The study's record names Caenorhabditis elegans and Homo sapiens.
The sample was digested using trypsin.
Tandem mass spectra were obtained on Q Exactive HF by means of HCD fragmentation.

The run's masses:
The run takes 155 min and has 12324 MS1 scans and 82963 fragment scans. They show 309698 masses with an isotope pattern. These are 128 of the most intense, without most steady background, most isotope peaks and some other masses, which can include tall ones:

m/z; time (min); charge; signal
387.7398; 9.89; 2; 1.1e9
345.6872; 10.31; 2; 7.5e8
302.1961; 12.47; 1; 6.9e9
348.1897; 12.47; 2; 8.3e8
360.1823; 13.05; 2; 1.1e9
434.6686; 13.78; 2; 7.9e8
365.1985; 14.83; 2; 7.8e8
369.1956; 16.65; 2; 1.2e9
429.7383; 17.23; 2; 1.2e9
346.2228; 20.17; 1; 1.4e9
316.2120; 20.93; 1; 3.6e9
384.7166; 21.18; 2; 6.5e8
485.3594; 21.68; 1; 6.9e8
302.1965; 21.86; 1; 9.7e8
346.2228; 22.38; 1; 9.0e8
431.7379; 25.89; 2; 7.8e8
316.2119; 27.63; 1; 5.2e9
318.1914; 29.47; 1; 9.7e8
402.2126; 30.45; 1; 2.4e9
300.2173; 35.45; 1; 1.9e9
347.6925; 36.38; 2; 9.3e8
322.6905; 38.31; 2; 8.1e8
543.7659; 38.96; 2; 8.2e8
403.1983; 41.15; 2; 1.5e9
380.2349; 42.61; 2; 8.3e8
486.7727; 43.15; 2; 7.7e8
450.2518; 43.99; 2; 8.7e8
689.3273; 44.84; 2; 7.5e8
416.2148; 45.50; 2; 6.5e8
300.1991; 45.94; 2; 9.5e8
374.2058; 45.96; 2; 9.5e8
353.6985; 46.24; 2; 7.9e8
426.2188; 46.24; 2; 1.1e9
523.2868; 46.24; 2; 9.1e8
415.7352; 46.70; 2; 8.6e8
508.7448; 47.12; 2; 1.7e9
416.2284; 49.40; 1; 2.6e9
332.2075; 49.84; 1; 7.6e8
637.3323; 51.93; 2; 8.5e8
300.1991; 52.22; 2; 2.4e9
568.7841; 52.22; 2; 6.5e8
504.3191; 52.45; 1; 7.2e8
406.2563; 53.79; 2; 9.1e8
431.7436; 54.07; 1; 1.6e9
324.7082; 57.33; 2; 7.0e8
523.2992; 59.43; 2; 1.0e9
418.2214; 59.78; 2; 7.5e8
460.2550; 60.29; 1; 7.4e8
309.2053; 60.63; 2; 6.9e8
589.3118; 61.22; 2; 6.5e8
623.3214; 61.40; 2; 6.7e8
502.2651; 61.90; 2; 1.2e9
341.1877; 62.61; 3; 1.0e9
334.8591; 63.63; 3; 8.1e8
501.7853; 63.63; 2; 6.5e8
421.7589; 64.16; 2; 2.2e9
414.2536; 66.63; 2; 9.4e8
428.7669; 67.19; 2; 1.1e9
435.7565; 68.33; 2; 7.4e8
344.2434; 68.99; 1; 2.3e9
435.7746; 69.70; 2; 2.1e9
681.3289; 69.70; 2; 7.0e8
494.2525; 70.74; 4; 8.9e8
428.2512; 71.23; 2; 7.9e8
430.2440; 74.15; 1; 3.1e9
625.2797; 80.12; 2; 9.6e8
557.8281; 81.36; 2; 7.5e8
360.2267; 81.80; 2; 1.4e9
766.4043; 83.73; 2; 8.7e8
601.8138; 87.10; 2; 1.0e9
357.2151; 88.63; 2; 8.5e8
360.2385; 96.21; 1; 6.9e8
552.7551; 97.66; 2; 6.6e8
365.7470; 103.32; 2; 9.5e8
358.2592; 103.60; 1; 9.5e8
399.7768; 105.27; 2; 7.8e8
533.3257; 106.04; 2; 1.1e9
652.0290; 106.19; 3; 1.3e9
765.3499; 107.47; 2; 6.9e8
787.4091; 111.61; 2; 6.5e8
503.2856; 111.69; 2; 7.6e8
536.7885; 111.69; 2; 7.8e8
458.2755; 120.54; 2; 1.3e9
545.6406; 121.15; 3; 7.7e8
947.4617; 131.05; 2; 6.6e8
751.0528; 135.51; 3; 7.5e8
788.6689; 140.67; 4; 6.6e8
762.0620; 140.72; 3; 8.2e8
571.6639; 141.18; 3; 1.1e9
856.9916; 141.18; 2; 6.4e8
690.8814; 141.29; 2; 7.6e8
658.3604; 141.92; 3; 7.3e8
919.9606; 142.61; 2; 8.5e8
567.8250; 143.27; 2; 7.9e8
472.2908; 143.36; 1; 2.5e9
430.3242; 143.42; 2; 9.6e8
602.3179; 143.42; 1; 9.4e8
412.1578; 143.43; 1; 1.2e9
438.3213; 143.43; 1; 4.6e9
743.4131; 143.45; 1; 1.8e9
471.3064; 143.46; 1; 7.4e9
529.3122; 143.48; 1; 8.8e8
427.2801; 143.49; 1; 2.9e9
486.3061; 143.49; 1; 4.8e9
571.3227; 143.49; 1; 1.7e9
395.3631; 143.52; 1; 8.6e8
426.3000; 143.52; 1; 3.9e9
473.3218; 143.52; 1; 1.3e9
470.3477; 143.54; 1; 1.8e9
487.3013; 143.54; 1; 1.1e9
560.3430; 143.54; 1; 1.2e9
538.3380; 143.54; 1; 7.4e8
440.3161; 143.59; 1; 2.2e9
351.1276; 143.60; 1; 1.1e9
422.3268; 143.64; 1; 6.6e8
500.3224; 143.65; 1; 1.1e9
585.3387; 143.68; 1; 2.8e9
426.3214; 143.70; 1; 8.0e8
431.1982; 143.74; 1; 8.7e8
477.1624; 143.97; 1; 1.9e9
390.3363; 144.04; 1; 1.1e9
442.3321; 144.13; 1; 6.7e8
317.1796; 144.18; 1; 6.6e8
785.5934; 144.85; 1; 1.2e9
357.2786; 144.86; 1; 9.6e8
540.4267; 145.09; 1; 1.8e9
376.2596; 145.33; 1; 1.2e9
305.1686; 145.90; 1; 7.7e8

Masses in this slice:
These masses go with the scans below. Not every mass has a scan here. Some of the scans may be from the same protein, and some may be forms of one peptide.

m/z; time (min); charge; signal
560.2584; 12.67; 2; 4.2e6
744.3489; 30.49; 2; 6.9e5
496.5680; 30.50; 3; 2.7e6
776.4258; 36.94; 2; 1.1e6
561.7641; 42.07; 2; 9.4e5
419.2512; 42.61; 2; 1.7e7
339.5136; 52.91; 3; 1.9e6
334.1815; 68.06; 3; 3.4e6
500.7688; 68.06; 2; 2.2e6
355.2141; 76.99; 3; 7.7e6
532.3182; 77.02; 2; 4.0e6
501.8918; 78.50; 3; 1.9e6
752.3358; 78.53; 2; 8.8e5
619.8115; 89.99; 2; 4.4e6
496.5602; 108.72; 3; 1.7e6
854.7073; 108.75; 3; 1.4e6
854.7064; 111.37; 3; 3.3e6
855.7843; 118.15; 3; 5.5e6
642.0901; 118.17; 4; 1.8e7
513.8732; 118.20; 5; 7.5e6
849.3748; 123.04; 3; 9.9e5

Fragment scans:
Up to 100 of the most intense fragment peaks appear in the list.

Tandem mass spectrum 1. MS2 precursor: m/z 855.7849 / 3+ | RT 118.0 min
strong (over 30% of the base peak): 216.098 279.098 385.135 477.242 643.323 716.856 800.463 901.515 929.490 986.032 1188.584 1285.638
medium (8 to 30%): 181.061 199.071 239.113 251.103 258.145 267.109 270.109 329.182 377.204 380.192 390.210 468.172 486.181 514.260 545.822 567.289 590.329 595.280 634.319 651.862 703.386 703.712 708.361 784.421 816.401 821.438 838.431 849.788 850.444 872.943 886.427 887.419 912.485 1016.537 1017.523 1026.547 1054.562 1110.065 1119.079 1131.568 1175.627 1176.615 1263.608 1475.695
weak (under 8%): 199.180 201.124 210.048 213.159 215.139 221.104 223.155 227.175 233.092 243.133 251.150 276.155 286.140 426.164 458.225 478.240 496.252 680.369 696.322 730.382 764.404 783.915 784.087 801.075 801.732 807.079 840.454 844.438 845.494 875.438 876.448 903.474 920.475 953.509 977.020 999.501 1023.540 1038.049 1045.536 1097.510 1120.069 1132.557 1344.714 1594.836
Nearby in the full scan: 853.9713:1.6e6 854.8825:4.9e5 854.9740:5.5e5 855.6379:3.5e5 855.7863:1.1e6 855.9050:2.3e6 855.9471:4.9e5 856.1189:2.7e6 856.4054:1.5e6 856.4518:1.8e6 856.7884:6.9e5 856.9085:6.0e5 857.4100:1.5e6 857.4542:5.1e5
Fragment assignments:
276.155 y2+ +EK
377.204 y3+ +T
514.260 y4+ +H
886.427 y8+
999.501 y9+ +I
1263.608 y11+ +TY
1475.695 y13+ +PD
816.401 y14++ +R
872.943 y15++ +L
929.490 y16++ +L
986.032 y17++ +I
1054.562 y18++ +H
1119.079 y19++ +E
1175.627 y20++ +L
784.087 y20+++
216.098 b2+ +SQ
329.182 b3+ +L
458.225 b4+ +E
595.280 b5+ +H
708.361 b6+ +I
821.438 b7+ +L
545.822 b9++ +LR
651.862 b11++ +PD
783.915 b13++ +TY
840.454 b14++ +I
912.485 b16++ +GS
1026.547 b18++ +VE
258.145 y2-H2O+
496.252 y4-H2O+
920.475 y16-H2O++
977.020 y17-H2O++
1110.065 y19-H2O++
199.071 b2-NH3+
903.474 b16-H2O++
953.509 b17-NH3++
1017.523 b18-H2O++
567.289 a5+
680.369 a6+
849.788 precursor-H2O+++
380.192 LEH internal
784.421 y20+++ M+1
Leading candidate: SQLEHILLRPDTYIGSVEHTEK
Probability: 99%

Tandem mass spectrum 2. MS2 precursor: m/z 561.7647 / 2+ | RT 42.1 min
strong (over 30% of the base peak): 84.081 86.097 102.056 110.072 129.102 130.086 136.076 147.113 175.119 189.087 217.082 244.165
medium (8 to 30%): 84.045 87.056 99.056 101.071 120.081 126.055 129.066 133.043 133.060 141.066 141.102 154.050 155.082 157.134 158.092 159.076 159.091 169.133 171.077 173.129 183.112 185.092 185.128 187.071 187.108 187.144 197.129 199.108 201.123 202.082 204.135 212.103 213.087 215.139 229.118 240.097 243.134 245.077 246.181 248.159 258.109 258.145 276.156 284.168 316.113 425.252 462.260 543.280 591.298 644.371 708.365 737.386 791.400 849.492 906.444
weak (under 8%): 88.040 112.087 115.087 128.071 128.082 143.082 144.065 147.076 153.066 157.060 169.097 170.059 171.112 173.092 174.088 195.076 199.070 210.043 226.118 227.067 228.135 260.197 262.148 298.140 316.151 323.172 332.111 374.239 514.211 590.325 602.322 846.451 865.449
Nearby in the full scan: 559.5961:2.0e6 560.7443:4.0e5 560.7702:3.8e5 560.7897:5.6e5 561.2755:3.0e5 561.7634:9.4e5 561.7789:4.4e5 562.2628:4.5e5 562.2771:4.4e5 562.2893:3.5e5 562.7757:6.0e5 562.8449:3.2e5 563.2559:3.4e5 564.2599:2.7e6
Fragment assignments:
147.113 y1+ +K
276.156 y2+ +E
462.260 y4+ +SV
591.298 y5+ +E
906.444 y8+ +DSL
217.082 b2+ +SE
332.111 b3+ +D
129.102 y1-H2O+
130.086 y1-NH3+
258.145 y2-H2O+
199.070 b2-H2O+
514.211 b5-H2O+
189.087 a2+
298.140 DSL-H2O internal
316.151 DSL internal
84.045 E-H2O immonium
84.081 K-NH3 immonium
86.097 L/I immonium
88.040 D immonium
102.056 E immonium
Leading candidate: SEDSLESVEK
Probability: 99%

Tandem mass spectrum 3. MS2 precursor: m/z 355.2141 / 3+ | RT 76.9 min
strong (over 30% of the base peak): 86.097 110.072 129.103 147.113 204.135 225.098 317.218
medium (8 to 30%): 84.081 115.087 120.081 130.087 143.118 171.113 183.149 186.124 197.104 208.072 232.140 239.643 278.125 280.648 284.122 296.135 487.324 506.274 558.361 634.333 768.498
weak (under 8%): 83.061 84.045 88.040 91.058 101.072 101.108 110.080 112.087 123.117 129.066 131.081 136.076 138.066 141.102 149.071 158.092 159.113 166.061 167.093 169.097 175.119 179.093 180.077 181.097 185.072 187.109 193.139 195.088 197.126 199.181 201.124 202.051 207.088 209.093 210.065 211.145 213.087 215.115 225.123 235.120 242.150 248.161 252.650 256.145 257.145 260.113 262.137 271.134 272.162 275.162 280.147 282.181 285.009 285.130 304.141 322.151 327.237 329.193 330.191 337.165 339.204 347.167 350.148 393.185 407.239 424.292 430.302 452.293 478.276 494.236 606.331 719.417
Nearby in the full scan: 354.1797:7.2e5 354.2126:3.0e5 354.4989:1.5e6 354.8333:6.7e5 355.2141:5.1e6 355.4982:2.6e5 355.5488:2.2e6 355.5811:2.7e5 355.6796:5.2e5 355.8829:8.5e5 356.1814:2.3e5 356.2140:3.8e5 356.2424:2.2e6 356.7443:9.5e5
Fragment assignments:
147.113 y1+ +K
204.135 y2+ +G
317.218 y3+ +L
159.113 y3++
430.302 y4+ +L
487.324 y5+ +G
558.361 y6+ +A
768.498 y8+ +PL
296.135 b3+ +ASH
393.185 b4+ +P
506.274 b5+ +L
634.333 b7+ +AG
129.103 y1-H2O+
130.087 y1-NH3+
186.124 y2-H2O+
187.109 y2-NH3+
278.125 b3-H2O+
131.081 a2+
478.276 a5+
101.072 AG-CO internal
129.066 AG internal
143.118 GL-CO internal
171.113 GL internal
183.149 PL-CO internal
197.104 SH-CO internal
207.088 SH-H2O internal
211.145 PL internal
225.098 SH internal
235.120 HP internal
242.150 LAG internal
282.181 PLA internal
304.141 SHP-H2O internal
322.151 SHP internal
339.204 PLAG internal
84.081 K-NH3 immonium
86.097 L/I immonium
101.108 K immonium
110.072 H immonium
Leading candidate: ASHPLAGLLGK
Probability: 99%

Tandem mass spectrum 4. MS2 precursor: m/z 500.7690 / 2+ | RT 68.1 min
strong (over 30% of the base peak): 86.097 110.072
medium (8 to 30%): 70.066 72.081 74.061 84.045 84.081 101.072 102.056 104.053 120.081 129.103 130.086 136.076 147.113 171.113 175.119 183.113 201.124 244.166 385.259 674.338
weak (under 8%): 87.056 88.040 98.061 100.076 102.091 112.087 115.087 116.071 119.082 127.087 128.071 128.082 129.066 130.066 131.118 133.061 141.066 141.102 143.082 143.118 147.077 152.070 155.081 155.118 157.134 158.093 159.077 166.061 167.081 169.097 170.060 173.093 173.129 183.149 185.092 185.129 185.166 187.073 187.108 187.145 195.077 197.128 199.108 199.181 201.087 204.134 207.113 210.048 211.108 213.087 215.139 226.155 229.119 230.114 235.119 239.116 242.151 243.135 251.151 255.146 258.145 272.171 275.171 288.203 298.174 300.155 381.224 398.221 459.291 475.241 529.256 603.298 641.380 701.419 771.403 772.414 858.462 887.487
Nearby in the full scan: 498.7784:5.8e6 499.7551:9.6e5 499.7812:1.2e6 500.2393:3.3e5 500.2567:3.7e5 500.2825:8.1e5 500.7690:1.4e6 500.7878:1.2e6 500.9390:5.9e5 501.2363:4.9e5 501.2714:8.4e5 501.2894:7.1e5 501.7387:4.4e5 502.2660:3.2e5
Fragment assignments:
147.113 y1+ +K
244.166 y2+ +P
381.224 y3+ +H
641.380 y5+ +FL
772.414 y6+ +M
229.119 b2+ +EV
129.103 y1-H2O+
130.086 y1-NH3+
226.155 y2-H2O+
211.108 b2-H2O+
102.056 a1+
201.124 a2+
235.119 HP internal
251.151 LH internal
398.221 FLH internal
529.256 MFLH internal
70.066 P immonium
72.081 V immonium
84.045 E-H2O immonium
84.081 K-NH3 immonium
86.097 L/I immonium
104.053 M immonium
110.072 H immonium
120.081 F immonium
Leading candidate: EVMFLHPK
Probability: 95%

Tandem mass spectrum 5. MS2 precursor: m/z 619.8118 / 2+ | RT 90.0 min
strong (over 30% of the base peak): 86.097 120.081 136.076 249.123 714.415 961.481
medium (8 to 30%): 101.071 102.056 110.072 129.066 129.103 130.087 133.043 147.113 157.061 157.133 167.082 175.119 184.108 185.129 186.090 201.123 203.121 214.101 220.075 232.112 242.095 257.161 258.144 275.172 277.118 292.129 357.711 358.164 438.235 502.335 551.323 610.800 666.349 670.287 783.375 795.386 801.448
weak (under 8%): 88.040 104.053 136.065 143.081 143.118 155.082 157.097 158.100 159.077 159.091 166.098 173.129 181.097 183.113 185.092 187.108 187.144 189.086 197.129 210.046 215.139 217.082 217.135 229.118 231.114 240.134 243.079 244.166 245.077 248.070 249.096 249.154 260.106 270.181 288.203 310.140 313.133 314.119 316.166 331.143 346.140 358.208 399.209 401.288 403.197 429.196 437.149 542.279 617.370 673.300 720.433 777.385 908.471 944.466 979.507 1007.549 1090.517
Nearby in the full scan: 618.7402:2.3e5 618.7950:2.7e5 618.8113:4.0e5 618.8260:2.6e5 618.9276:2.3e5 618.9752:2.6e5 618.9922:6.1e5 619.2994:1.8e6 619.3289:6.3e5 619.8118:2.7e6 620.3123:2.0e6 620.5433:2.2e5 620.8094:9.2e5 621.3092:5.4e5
Fragment assignments:
147.113 y1+ +K
275.172 y2+ +Q
438.235 y3+ +Y
551.323 y4+ +I
666.349 y5+ +D
795.386 y6+ +E
908.471 y7+ +I
979.507 y8+ +A
260.106 b2+ +QM
331.143 b3+ +A
129.103 y1-H2O+
130.087 y1-NH3+
257.161 y2-H2O+
258.144 y2-NH3+
777.385 y6-H2O+
242.095 b2-H2O+
243.079 b2-NH3+
313.133 b3-H2O+
314.119 b3-NH3+
670.287 b6-H2O+
783.375 b7-H2O+
101.071 a1+
232.112 a2+
610.800 precursor-H2O++
316.166 MAI internal
358.164 IED internal
429.196 AIED internal
86.097 L/I immonium
88.040 D immonium
102.056 E immonium
104.053 M immonium
136.076 Y immonium
Leading candidate: QMAIEDIYQK
Probability: 99%

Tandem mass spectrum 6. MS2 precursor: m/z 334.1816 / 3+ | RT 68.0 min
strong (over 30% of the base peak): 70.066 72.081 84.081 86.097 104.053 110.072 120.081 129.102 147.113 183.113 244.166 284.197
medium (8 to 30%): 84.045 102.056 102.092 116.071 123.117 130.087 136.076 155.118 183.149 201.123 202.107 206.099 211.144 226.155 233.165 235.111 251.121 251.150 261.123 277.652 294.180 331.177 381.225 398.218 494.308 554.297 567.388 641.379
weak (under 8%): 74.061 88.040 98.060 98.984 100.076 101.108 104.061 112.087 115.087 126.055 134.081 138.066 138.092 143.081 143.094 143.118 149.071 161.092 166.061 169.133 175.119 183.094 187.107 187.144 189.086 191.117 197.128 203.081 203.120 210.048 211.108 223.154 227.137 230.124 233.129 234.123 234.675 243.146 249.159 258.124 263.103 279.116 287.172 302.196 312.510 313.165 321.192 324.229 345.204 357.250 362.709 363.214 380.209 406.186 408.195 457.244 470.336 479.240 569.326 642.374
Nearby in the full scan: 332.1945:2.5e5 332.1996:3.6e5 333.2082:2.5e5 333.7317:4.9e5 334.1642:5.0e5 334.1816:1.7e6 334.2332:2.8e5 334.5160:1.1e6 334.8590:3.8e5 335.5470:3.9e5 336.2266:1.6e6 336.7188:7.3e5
Same neutral mass as scan 4, in a different charge state and at about the same time. Shared peaks include scan 4's y1+, y2+, y3+ and y5+.
Fragment assignments:
147.113 y1+ +K
74.061 y1++
244.166 y2+ +P
381.225 y3+ +H
191.117 y3++
494.308 y4+ +L
641.379 y5+ +F
321.192 y5++
129.102 y1-H2O+
130.087 y1-NH3+
226.155 y2-H2O+
227.137 y2-NH3+
363.214 y3-H2O+
211.108 b2-H2O+
102.056 a1+
201.123 a2+
223.154 LH-CO internal
251.121 MF-CO internal
251.150 LH internal
279.116 MF internal
398.218 FLH internal
70.066 P immonium
72.081 V immonium
84.045 E-H2O immonium
84.081 K-NH3 immonium
86.097 L/I immonium
101.108 K immonium
104.053 M immonium
110.072 H immonium
120.081 F immonium
Leading candidate: EVMFLHPK
Probability: 99%

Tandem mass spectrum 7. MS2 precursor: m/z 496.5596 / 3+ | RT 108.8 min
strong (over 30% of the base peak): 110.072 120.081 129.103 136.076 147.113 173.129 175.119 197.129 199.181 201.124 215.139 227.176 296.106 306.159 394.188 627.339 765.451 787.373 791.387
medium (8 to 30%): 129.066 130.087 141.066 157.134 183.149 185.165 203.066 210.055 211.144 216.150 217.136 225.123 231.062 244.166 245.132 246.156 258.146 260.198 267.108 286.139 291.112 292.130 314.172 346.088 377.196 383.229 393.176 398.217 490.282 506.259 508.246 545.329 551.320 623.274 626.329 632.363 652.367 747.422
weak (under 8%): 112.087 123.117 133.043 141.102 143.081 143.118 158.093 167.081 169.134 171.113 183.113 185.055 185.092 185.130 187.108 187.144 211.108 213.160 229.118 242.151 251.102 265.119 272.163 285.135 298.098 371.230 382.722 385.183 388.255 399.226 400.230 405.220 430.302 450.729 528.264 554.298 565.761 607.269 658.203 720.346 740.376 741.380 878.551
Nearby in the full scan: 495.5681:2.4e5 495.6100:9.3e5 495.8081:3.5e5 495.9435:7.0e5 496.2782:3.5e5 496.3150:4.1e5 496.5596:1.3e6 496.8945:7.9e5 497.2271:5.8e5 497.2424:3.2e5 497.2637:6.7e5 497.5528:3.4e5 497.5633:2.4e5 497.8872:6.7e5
Fragment assignments:
175.119 y1+ +R
246.156 y2+ +A
377.196 y3+ +M
490.282 y4+ +L
627.339 y5+ +H
314.172 y5++
787.373 y6+ +C(+57.02)
394.188 y6++
450.729 y7++ +I
508.246 y8++ +D
565.761 y9++ +D
623.274 y10++ +D
158.093 y1-NH3+
225.123 b2-H2O+
215.139 a2+
346.088 DDD internal
110.072 H immonium
112.087 R-NH3 immonium
133.043 C(cam) immonium
Leading candidate: ELDDDIC(+57.02)HLMAR
Probability: 99%

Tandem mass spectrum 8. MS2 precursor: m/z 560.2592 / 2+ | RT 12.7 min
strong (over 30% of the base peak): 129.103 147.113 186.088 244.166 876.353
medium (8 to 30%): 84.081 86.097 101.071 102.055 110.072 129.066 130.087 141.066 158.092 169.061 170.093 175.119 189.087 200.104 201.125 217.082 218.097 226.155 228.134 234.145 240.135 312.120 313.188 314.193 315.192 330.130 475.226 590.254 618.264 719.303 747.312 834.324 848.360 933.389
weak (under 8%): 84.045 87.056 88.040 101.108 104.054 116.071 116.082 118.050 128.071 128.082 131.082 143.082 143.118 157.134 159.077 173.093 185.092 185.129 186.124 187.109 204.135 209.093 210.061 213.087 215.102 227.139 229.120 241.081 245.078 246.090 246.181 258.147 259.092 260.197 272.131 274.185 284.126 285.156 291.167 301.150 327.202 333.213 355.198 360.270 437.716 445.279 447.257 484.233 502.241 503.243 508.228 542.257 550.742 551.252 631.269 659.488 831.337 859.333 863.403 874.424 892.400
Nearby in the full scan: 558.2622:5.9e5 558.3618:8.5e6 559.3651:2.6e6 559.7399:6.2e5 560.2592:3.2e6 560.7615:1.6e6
Fragment assignments:
147.113 y1+ +K
244.166 y2+ +P
502.241 y4+ +EE
874.424 y7+ +TRD
437.716 y7++
246.090 b2+ +NM
503.243 b4+ +TR
618.264 b5+ +D
747.312 b6+ +E
876.353 b7+ +E
129.103 y1-H2O+
130.087 y1-NH3+
226.155 y2-H2O+
227.139 y2-NH3+
355.198 y3-H2O+
484.233 y4-H2O+
859.333 b7-NH3+
87.056 a1+
218.097 a2+
848.360 a7+
551.252 precursor-H2O++
84.045 E-H2O immonium
84.081 K-NH3 immonium
88.040 D immonium
101.108 K immonium
102.055 E immonium
104.054 M immonium
Leading candidate: NMTRDEEPK
Probability: 90%

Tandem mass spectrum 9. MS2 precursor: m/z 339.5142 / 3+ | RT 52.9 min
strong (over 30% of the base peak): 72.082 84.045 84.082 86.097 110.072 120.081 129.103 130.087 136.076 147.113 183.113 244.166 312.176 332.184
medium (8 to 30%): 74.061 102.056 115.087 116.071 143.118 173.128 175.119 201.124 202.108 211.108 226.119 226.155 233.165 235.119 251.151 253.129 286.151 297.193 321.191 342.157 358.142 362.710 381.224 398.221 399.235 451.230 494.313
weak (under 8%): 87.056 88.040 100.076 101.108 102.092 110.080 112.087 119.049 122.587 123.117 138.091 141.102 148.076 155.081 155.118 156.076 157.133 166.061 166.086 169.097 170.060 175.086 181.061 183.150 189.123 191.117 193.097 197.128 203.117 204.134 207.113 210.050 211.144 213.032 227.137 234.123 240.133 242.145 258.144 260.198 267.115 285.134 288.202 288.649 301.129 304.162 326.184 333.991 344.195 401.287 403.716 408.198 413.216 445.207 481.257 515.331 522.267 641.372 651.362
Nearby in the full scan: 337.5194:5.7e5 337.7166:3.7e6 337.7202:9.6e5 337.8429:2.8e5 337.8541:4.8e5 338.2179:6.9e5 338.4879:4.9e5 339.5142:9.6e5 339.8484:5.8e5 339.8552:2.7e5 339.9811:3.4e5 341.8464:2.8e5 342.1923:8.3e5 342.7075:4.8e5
Relative to scan 4, this peptide measures about 16.00 Da heavier. Recurring here: that scan's y1+, y2+, y3+ and y5+.
Fragment assignments:
147.113 y1+ +K
74.061 y1++
244.166 y2+ +P
122.587 y2++
381.224 y3+ +H
191.117 y3++
494.313 y4+ +L
641.372 y5+ +F
321.191 y5++
129.103 y1-H2O+
130.087 y1-NH3+
226.155 y2-H2O+
227.137 y2-NH3+
211.108 b2-H2O+
358.142 b3-H2O+
102.056 a1+
201.124 a2+
398.221 FLH internal
408.198 M(+15.99)FL internal
72.082 V immonium
84.045 E-H2O immonium
84.082 K-NH3 immonium
86.097 L/I immonium
101.108 K immonium
110.072 H immonium
120.081 F immonium
Leading candidate: EVM(+15.99)FLHPK
Probability: 95%

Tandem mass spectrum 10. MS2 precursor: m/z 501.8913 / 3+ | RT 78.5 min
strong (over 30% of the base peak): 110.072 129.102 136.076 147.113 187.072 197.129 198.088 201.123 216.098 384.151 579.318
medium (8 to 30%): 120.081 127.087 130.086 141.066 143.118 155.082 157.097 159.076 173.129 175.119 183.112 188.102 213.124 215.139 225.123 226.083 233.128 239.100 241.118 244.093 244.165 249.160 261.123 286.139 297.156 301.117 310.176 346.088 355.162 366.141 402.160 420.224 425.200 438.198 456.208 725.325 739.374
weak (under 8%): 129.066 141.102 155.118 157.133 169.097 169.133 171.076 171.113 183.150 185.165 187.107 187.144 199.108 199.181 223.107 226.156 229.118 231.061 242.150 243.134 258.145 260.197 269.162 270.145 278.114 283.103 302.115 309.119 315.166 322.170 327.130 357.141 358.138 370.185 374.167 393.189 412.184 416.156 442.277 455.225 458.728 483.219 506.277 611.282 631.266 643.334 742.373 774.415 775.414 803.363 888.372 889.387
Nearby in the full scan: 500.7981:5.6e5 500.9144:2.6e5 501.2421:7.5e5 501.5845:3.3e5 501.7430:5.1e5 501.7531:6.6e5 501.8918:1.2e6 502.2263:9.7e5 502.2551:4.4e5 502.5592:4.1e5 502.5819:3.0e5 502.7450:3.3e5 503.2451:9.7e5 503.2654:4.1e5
Relative to scan 7, this peptide measures about 16.00 Da heavier. Shared peaks include that scan's y1+. Moved by the same mass, divided by the ion's charge: scan 7's y3+ to 393.189, y4+ to 506.277, y5+ to 643.334, y5++ to 322.170, y6+ to 803.363.
Fragment assignments:
175.119 y1+ +R
393.189 y3+ +M(+15.99)A
506.277 y4+ +L
643.334 y5+ +H
322.170 y5++
803.363 y6+ +C(+57.02)
458.728 y7++ +I
631.266 y10++ +DDD
243.134 b2+ +EL
442.277 y4-CH4SO+
225.123 b2-H2O+
215.139 a2+
110.072 H immonium
Leading candidate: ELDDDIC(+57.02)HLM(+15.99)AR
Probability: 90%

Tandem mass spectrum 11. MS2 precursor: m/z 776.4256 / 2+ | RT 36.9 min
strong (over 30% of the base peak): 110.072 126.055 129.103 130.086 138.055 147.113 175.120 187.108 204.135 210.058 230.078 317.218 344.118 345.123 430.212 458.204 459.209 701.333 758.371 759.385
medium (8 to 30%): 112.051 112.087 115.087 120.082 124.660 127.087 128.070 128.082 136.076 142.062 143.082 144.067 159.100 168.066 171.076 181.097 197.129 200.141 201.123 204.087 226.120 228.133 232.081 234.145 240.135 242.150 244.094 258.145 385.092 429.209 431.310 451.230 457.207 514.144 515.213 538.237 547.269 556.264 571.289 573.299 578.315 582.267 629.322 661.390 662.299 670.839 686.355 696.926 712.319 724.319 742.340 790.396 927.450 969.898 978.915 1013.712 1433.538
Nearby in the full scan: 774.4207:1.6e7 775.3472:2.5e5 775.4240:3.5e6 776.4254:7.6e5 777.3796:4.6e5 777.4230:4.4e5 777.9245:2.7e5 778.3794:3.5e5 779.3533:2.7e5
Fragment assignments: none
Leading candidate: unassigned

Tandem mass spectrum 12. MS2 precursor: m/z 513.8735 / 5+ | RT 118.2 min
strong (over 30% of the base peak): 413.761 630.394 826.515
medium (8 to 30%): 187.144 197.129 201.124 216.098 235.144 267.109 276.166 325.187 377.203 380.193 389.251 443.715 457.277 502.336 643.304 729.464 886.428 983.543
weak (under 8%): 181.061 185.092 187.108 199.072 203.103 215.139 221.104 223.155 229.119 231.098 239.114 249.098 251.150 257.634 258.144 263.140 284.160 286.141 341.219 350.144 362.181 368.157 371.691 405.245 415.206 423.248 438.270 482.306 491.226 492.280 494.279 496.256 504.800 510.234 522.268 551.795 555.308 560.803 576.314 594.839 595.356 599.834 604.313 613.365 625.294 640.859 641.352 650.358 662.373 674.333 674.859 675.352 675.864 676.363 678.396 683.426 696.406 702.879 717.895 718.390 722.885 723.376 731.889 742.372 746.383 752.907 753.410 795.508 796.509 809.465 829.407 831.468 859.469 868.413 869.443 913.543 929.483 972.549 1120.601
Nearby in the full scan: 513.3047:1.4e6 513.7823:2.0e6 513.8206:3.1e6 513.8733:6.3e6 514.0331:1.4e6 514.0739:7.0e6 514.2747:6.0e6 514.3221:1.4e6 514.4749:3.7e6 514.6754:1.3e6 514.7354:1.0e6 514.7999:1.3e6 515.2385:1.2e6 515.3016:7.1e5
Same neutral mass as scan 1, at another charge and at about the same time. The peaks in common include scan 1's b2+, y3+, y8+ and y16++.
Fragment assignments:
377.203 y3+ +TEK
257.634 y4++ +H
643.304 y5+ +E
742.372 y6+ +V
371.691 y6++
829.407 y7+ +S
415.206 y7++
886.428 y8+ +G
443.715 y8++
929.483 y16++
746.383 y19+++ +EHI
216.098 b2+ +SQ
258.144 y2-H2O+
496.256 y4-H2O+
625.294 y5-H2O+
868.413 y8-H2O+
199.072 b2-NH3+
Leading candidate: SQLEHILLRPDTYIGSVEHTEK
Probability: 90%

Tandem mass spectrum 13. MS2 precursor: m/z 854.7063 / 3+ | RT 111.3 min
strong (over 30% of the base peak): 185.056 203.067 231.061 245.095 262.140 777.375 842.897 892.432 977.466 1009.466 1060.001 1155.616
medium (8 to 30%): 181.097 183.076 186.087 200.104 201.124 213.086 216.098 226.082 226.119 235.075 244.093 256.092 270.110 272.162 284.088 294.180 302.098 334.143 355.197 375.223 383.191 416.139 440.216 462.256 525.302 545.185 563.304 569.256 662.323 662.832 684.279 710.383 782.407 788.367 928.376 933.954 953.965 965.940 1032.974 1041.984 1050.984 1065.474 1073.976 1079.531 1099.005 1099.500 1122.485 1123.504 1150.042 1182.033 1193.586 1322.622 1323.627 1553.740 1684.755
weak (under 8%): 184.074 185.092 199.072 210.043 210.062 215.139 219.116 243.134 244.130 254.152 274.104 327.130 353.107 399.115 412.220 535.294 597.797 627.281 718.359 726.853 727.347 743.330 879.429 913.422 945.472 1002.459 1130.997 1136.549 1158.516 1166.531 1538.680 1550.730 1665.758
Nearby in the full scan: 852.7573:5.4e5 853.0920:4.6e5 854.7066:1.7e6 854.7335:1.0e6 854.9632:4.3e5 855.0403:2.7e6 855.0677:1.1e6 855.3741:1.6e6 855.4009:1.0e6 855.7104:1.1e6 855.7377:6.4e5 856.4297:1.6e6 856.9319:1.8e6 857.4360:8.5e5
Fragment assignments:
262.140 y2+ +DK
375.223 y3+ +I
462.256 y4+ +S
563.304 y5+ +T
710.383 y6+ +F
662.323 y11++
726.853 y12++ +E
1553.740 y13+ +T
777.375 y13++
842.897 y14++ +M
892.432 y15++ +V
965.940 y16++ +M(+15.99)
1009.466 y17++ +S
1073.976 y18++ +E
1130.997 y19++ +N
1166.531 y20++ +A
231.061 b2+ +DD
302.098 b3+ +A
416.139 b4+ +N
545.185 b5+ +E
244.130 y2-H2O+
933.954 y16-CH4SO++
977.466 y17-CH4SO++
1041.984 y18-CH4SO++
1065.474 y18-NH3++
1099.005 y19-CH4SO++
1122.485 y19-NH3++
284.088 b3-H2O+
399.115 b4-NH3+
203.067 a2+
274.104 a3+
186.087 AN internal
201.124 SI internal
216.098 NE-CO internal
226.082 NE-H2O internal
235.075 SM(+15.99) internal
244.093 NE internal
334.143 SM(+15.99)V internal
1099.500 y19-CH4SO++ M+1
Leading candidate: DDANESM(+15.99)VMTEEDRNVFTSIDK
Probability: 99%

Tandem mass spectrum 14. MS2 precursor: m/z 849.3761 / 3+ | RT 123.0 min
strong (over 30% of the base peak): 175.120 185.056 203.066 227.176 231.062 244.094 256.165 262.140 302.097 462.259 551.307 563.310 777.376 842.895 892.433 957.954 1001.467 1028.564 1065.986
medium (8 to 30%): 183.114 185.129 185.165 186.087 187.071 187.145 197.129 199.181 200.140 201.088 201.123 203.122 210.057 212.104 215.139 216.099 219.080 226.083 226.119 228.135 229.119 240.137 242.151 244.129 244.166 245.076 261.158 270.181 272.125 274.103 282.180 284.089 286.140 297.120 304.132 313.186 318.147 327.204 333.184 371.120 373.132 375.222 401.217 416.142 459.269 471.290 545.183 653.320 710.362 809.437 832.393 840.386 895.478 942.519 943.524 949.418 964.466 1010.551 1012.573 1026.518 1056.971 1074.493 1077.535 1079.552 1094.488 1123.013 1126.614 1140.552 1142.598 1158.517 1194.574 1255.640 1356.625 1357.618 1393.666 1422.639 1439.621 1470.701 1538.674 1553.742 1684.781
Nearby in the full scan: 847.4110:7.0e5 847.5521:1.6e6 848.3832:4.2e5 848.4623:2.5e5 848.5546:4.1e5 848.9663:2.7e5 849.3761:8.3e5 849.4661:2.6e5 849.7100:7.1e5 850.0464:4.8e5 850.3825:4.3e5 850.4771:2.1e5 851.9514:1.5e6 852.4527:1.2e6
Relative to scan 13, the neutral mass is about 15.99 Da lighter. The peaks in common include scan 13's y2+, y3+, y4+, y5+, y13+, y13++, y14++ and y15++. Moved by the same mass, divided by the ion's charge: that scan's y16++ to 957.954, y17++ to 1001.467, y18++ to 1065.986, y19++ to 1123.013, y20++ to 1158.517.
Fragment assignments:
262.140 y2+ +DK
375.222 y3+ +I
462.259 y4+ +S
563.310 y5+ +T
710.362 y6+ +F
809.437 y7+ +V
1553.742 y13+
777.376 y13++
1684.781 y14+ +M
842.895 y14++
892.433 y15++ +V
957.954 y16++ +M
1001.467 y17++ +S
1065.986 y18++ +E
1123.013 y19++ +N
1158.517 y20++ +A
231.062 b2+ +DD
302.097 b3+ +A
416.142 b4+ +N
545.183 b5+ +E
244.129 y2-H2O+
653.320 y11-H2O++
1056.971 y18-H2O++
284.089 b3-H2O+
203.066 a2+
274.103 a3+
318.147 SMV internal
Leading candidate: DDANESMVMTEEDRNVFTSIDK
Probability: 99%

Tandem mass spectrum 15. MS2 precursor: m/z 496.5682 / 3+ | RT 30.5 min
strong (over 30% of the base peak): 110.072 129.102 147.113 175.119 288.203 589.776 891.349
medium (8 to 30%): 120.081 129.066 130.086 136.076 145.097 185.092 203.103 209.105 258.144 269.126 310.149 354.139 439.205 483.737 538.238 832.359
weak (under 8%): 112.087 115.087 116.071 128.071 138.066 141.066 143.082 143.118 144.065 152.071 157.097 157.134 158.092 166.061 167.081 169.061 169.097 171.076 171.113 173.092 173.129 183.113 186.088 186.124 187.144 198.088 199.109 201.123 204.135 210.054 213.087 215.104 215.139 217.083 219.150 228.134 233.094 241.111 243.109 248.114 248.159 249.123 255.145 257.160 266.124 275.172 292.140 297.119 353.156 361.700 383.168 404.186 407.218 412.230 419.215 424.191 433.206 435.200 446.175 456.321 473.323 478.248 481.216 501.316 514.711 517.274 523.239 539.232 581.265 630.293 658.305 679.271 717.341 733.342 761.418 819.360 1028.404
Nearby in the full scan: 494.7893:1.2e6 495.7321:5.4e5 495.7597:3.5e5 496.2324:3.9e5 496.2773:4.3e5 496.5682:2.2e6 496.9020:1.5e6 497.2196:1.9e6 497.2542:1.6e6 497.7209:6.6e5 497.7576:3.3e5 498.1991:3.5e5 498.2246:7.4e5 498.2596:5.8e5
Fragment assignments:
175.119 y1+ +R
288.203 y2+ +I
361.700 y5++ +RYD
419.215 y6++ +D
483.737 y7++ +E
589.776 y9++ +PD
658.305 y10++ +H
439.205 y10+++
173.092 b2+ +TA
310.149 b3+ +H
158.092 y1-NH3+
581.265 y9-NH3++
292.140 b3-H2O+
145.097 a2+
435.200 DRY internal
110.072 H immonium
112.087 R-NH3 immonium
136.076 Y immonium
Leading candidate: TAHPDEDRYDIR
Probability: 99%

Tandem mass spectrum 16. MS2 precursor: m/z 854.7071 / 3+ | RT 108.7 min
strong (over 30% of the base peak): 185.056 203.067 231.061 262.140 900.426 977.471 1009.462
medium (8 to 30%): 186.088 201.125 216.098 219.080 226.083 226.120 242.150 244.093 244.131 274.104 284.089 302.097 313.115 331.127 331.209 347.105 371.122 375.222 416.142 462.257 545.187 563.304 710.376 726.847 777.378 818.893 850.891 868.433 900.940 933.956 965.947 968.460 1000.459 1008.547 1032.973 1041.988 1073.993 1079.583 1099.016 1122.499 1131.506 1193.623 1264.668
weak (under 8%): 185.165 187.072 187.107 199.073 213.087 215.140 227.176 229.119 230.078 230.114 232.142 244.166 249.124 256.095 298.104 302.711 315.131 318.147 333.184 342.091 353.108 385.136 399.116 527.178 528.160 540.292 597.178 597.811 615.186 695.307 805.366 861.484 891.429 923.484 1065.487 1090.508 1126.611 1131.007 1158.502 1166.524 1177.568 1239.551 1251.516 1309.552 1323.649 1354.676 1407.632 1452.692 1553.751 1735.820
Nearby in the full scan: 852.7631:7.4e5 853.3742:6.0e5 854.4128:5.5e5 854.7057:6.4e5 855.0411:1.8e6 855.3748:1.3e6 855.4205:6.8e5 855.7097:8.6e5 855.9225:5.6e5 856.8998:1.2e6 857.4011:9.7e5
Same precursor as scan 13, but 3 min earlier. A modification may sit on another residue here, which would move the fragments between the two sites. The peaks in common include scan 13's y12++, y13+, y13++, y16++, y17++, y18++, y19++ and y20++.
Fragment assignments:
262.140 y2+ +DK
375.222 y3+ +I
462.257 y4+ +S
563.304 y5+ +T
710.376 y6+ +F
923.484 y8+ +NV
1079.583 y9+ +R
540.292 y9++
597.811 y10++ +D
1323.649 y11+ +E
1452.692 y12+ +E
726.847 y12++
1553.751 y13+ +T
777.378 y13++
850.891 y14++ +M(+15.99)
900.426 y15++ +V
965.947 y16++ +M
1009.462 y17++ +S
1073.993 y18++ +E
1131.007 y19++ +N
1166.524 y20++ +A
231.061 b2+ +DD
302.097 b3+ +A
416.142 b4+ +N
545.187 b5+ +E
244.131 y2-H2O+
1177.568 y10-NH3+
818.893 y14-CH4SO++
868.433 y15-CH4SO++
891.429 y15-H2O++
977.471 y17-CH4SO++
1000.459 y17-H2O++
1041.988 y18-CH4SO++
1065.487 y18-NH3++
1122.499 y19-NH3++
284.089 b3-H2O+
399.116 b4-NH3+
527.178 b5-H2O+
528.160 b5-NH3+
615.186 b6-NH3+
203.067 a2+
274.104 a3+
186.088 AN internal
187.072 DA internal
201.125 SI internal
216.098 NE-CO internal
219.080 SM internal
226.083 NE-H2O internal
229.119 ID internal
244.093 NE internal
249.124 FT internal
313.115 NES-H2O internal
315.131 ANE internal
318.147 SMV internal
331.127 NES internal
1131.506 y19++ M+1
Leading candidate: DDANESMVM(+15.99)TEEDRNVFTSIDK
Probability: 99%

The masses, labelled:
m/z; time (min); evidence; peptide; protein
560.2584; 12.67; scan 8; NMTRDEEPK; top-2
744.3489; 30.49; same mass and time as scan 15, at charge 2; TAHPDEDRYDIR; znf-598
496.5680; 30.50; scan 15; TAHPDEDRYDIR; znf-598
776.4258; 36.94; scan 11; unlabelled; -
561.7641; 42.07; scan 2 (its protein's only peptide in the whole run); SEDSLESVEK; C2H2-type domain-containing protein (Q8MQ25) (rests on one peptide)
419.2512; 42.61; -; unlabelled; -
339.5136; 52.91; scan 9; EVM(+15.99)FLHPK; mce-1
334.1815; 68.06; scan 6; EVMFLHPK; mce-1
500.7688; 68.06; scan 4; EVMFLHPK; mce-1
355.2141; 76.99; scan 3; ASHPLAGLLGK; mce-1
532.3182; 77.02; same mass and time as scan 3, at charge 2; ASHPLAGLLGK; mce-1
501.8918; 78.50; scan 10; ELDDDIC(+57.02)HLM(+15.99)AR; top-2
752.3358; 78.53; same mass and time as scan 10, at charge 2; ELDDDIC(+57.02)HLM(+15.99)AR; top-2
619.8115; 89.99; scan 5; QMAIEDIYQK; top-2
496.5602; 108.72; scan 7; ELDDDIC(+57.02)HLMAR; top-2
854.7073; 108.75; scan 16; DDANESMVM(+15.99)TEEDRNVFTSIDK; top-2
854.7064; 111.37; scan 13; DDANESM(+15.99)VMTEEDRNVFTSIDK; top-2
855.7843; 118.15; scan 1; SQLEHILLRPDTYIGSVEHTEK; top-2
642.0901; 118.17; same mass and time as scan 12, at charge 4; SQLEHILLRPDTYIGSVEHTEK; top-2
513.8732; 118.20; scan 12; SQLEHILLRPDTYIGSVEHTEK; top-2
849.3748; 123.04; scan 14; DDANESMVMTEEDRNVFTSIDK; top-2

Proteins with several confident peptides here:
- Scans 1, 5, 7, 8, 10, 12, 13, 14 and 16: 5 peptides of DNA topoisomerase 2 top-2 (top-2, Q23670). These scans cover residues 32-53, 60-69, 71-92, 232-240 and 265-276 of its 1520 residues.
- Scans 3, 4, 6 and 9: 2 peptides of Methylmalonyl-CoA epimerase, mitochondrial (mce-1, G5EEG4). These scans cover residues 24-34 and 143-150 of its 162 residues.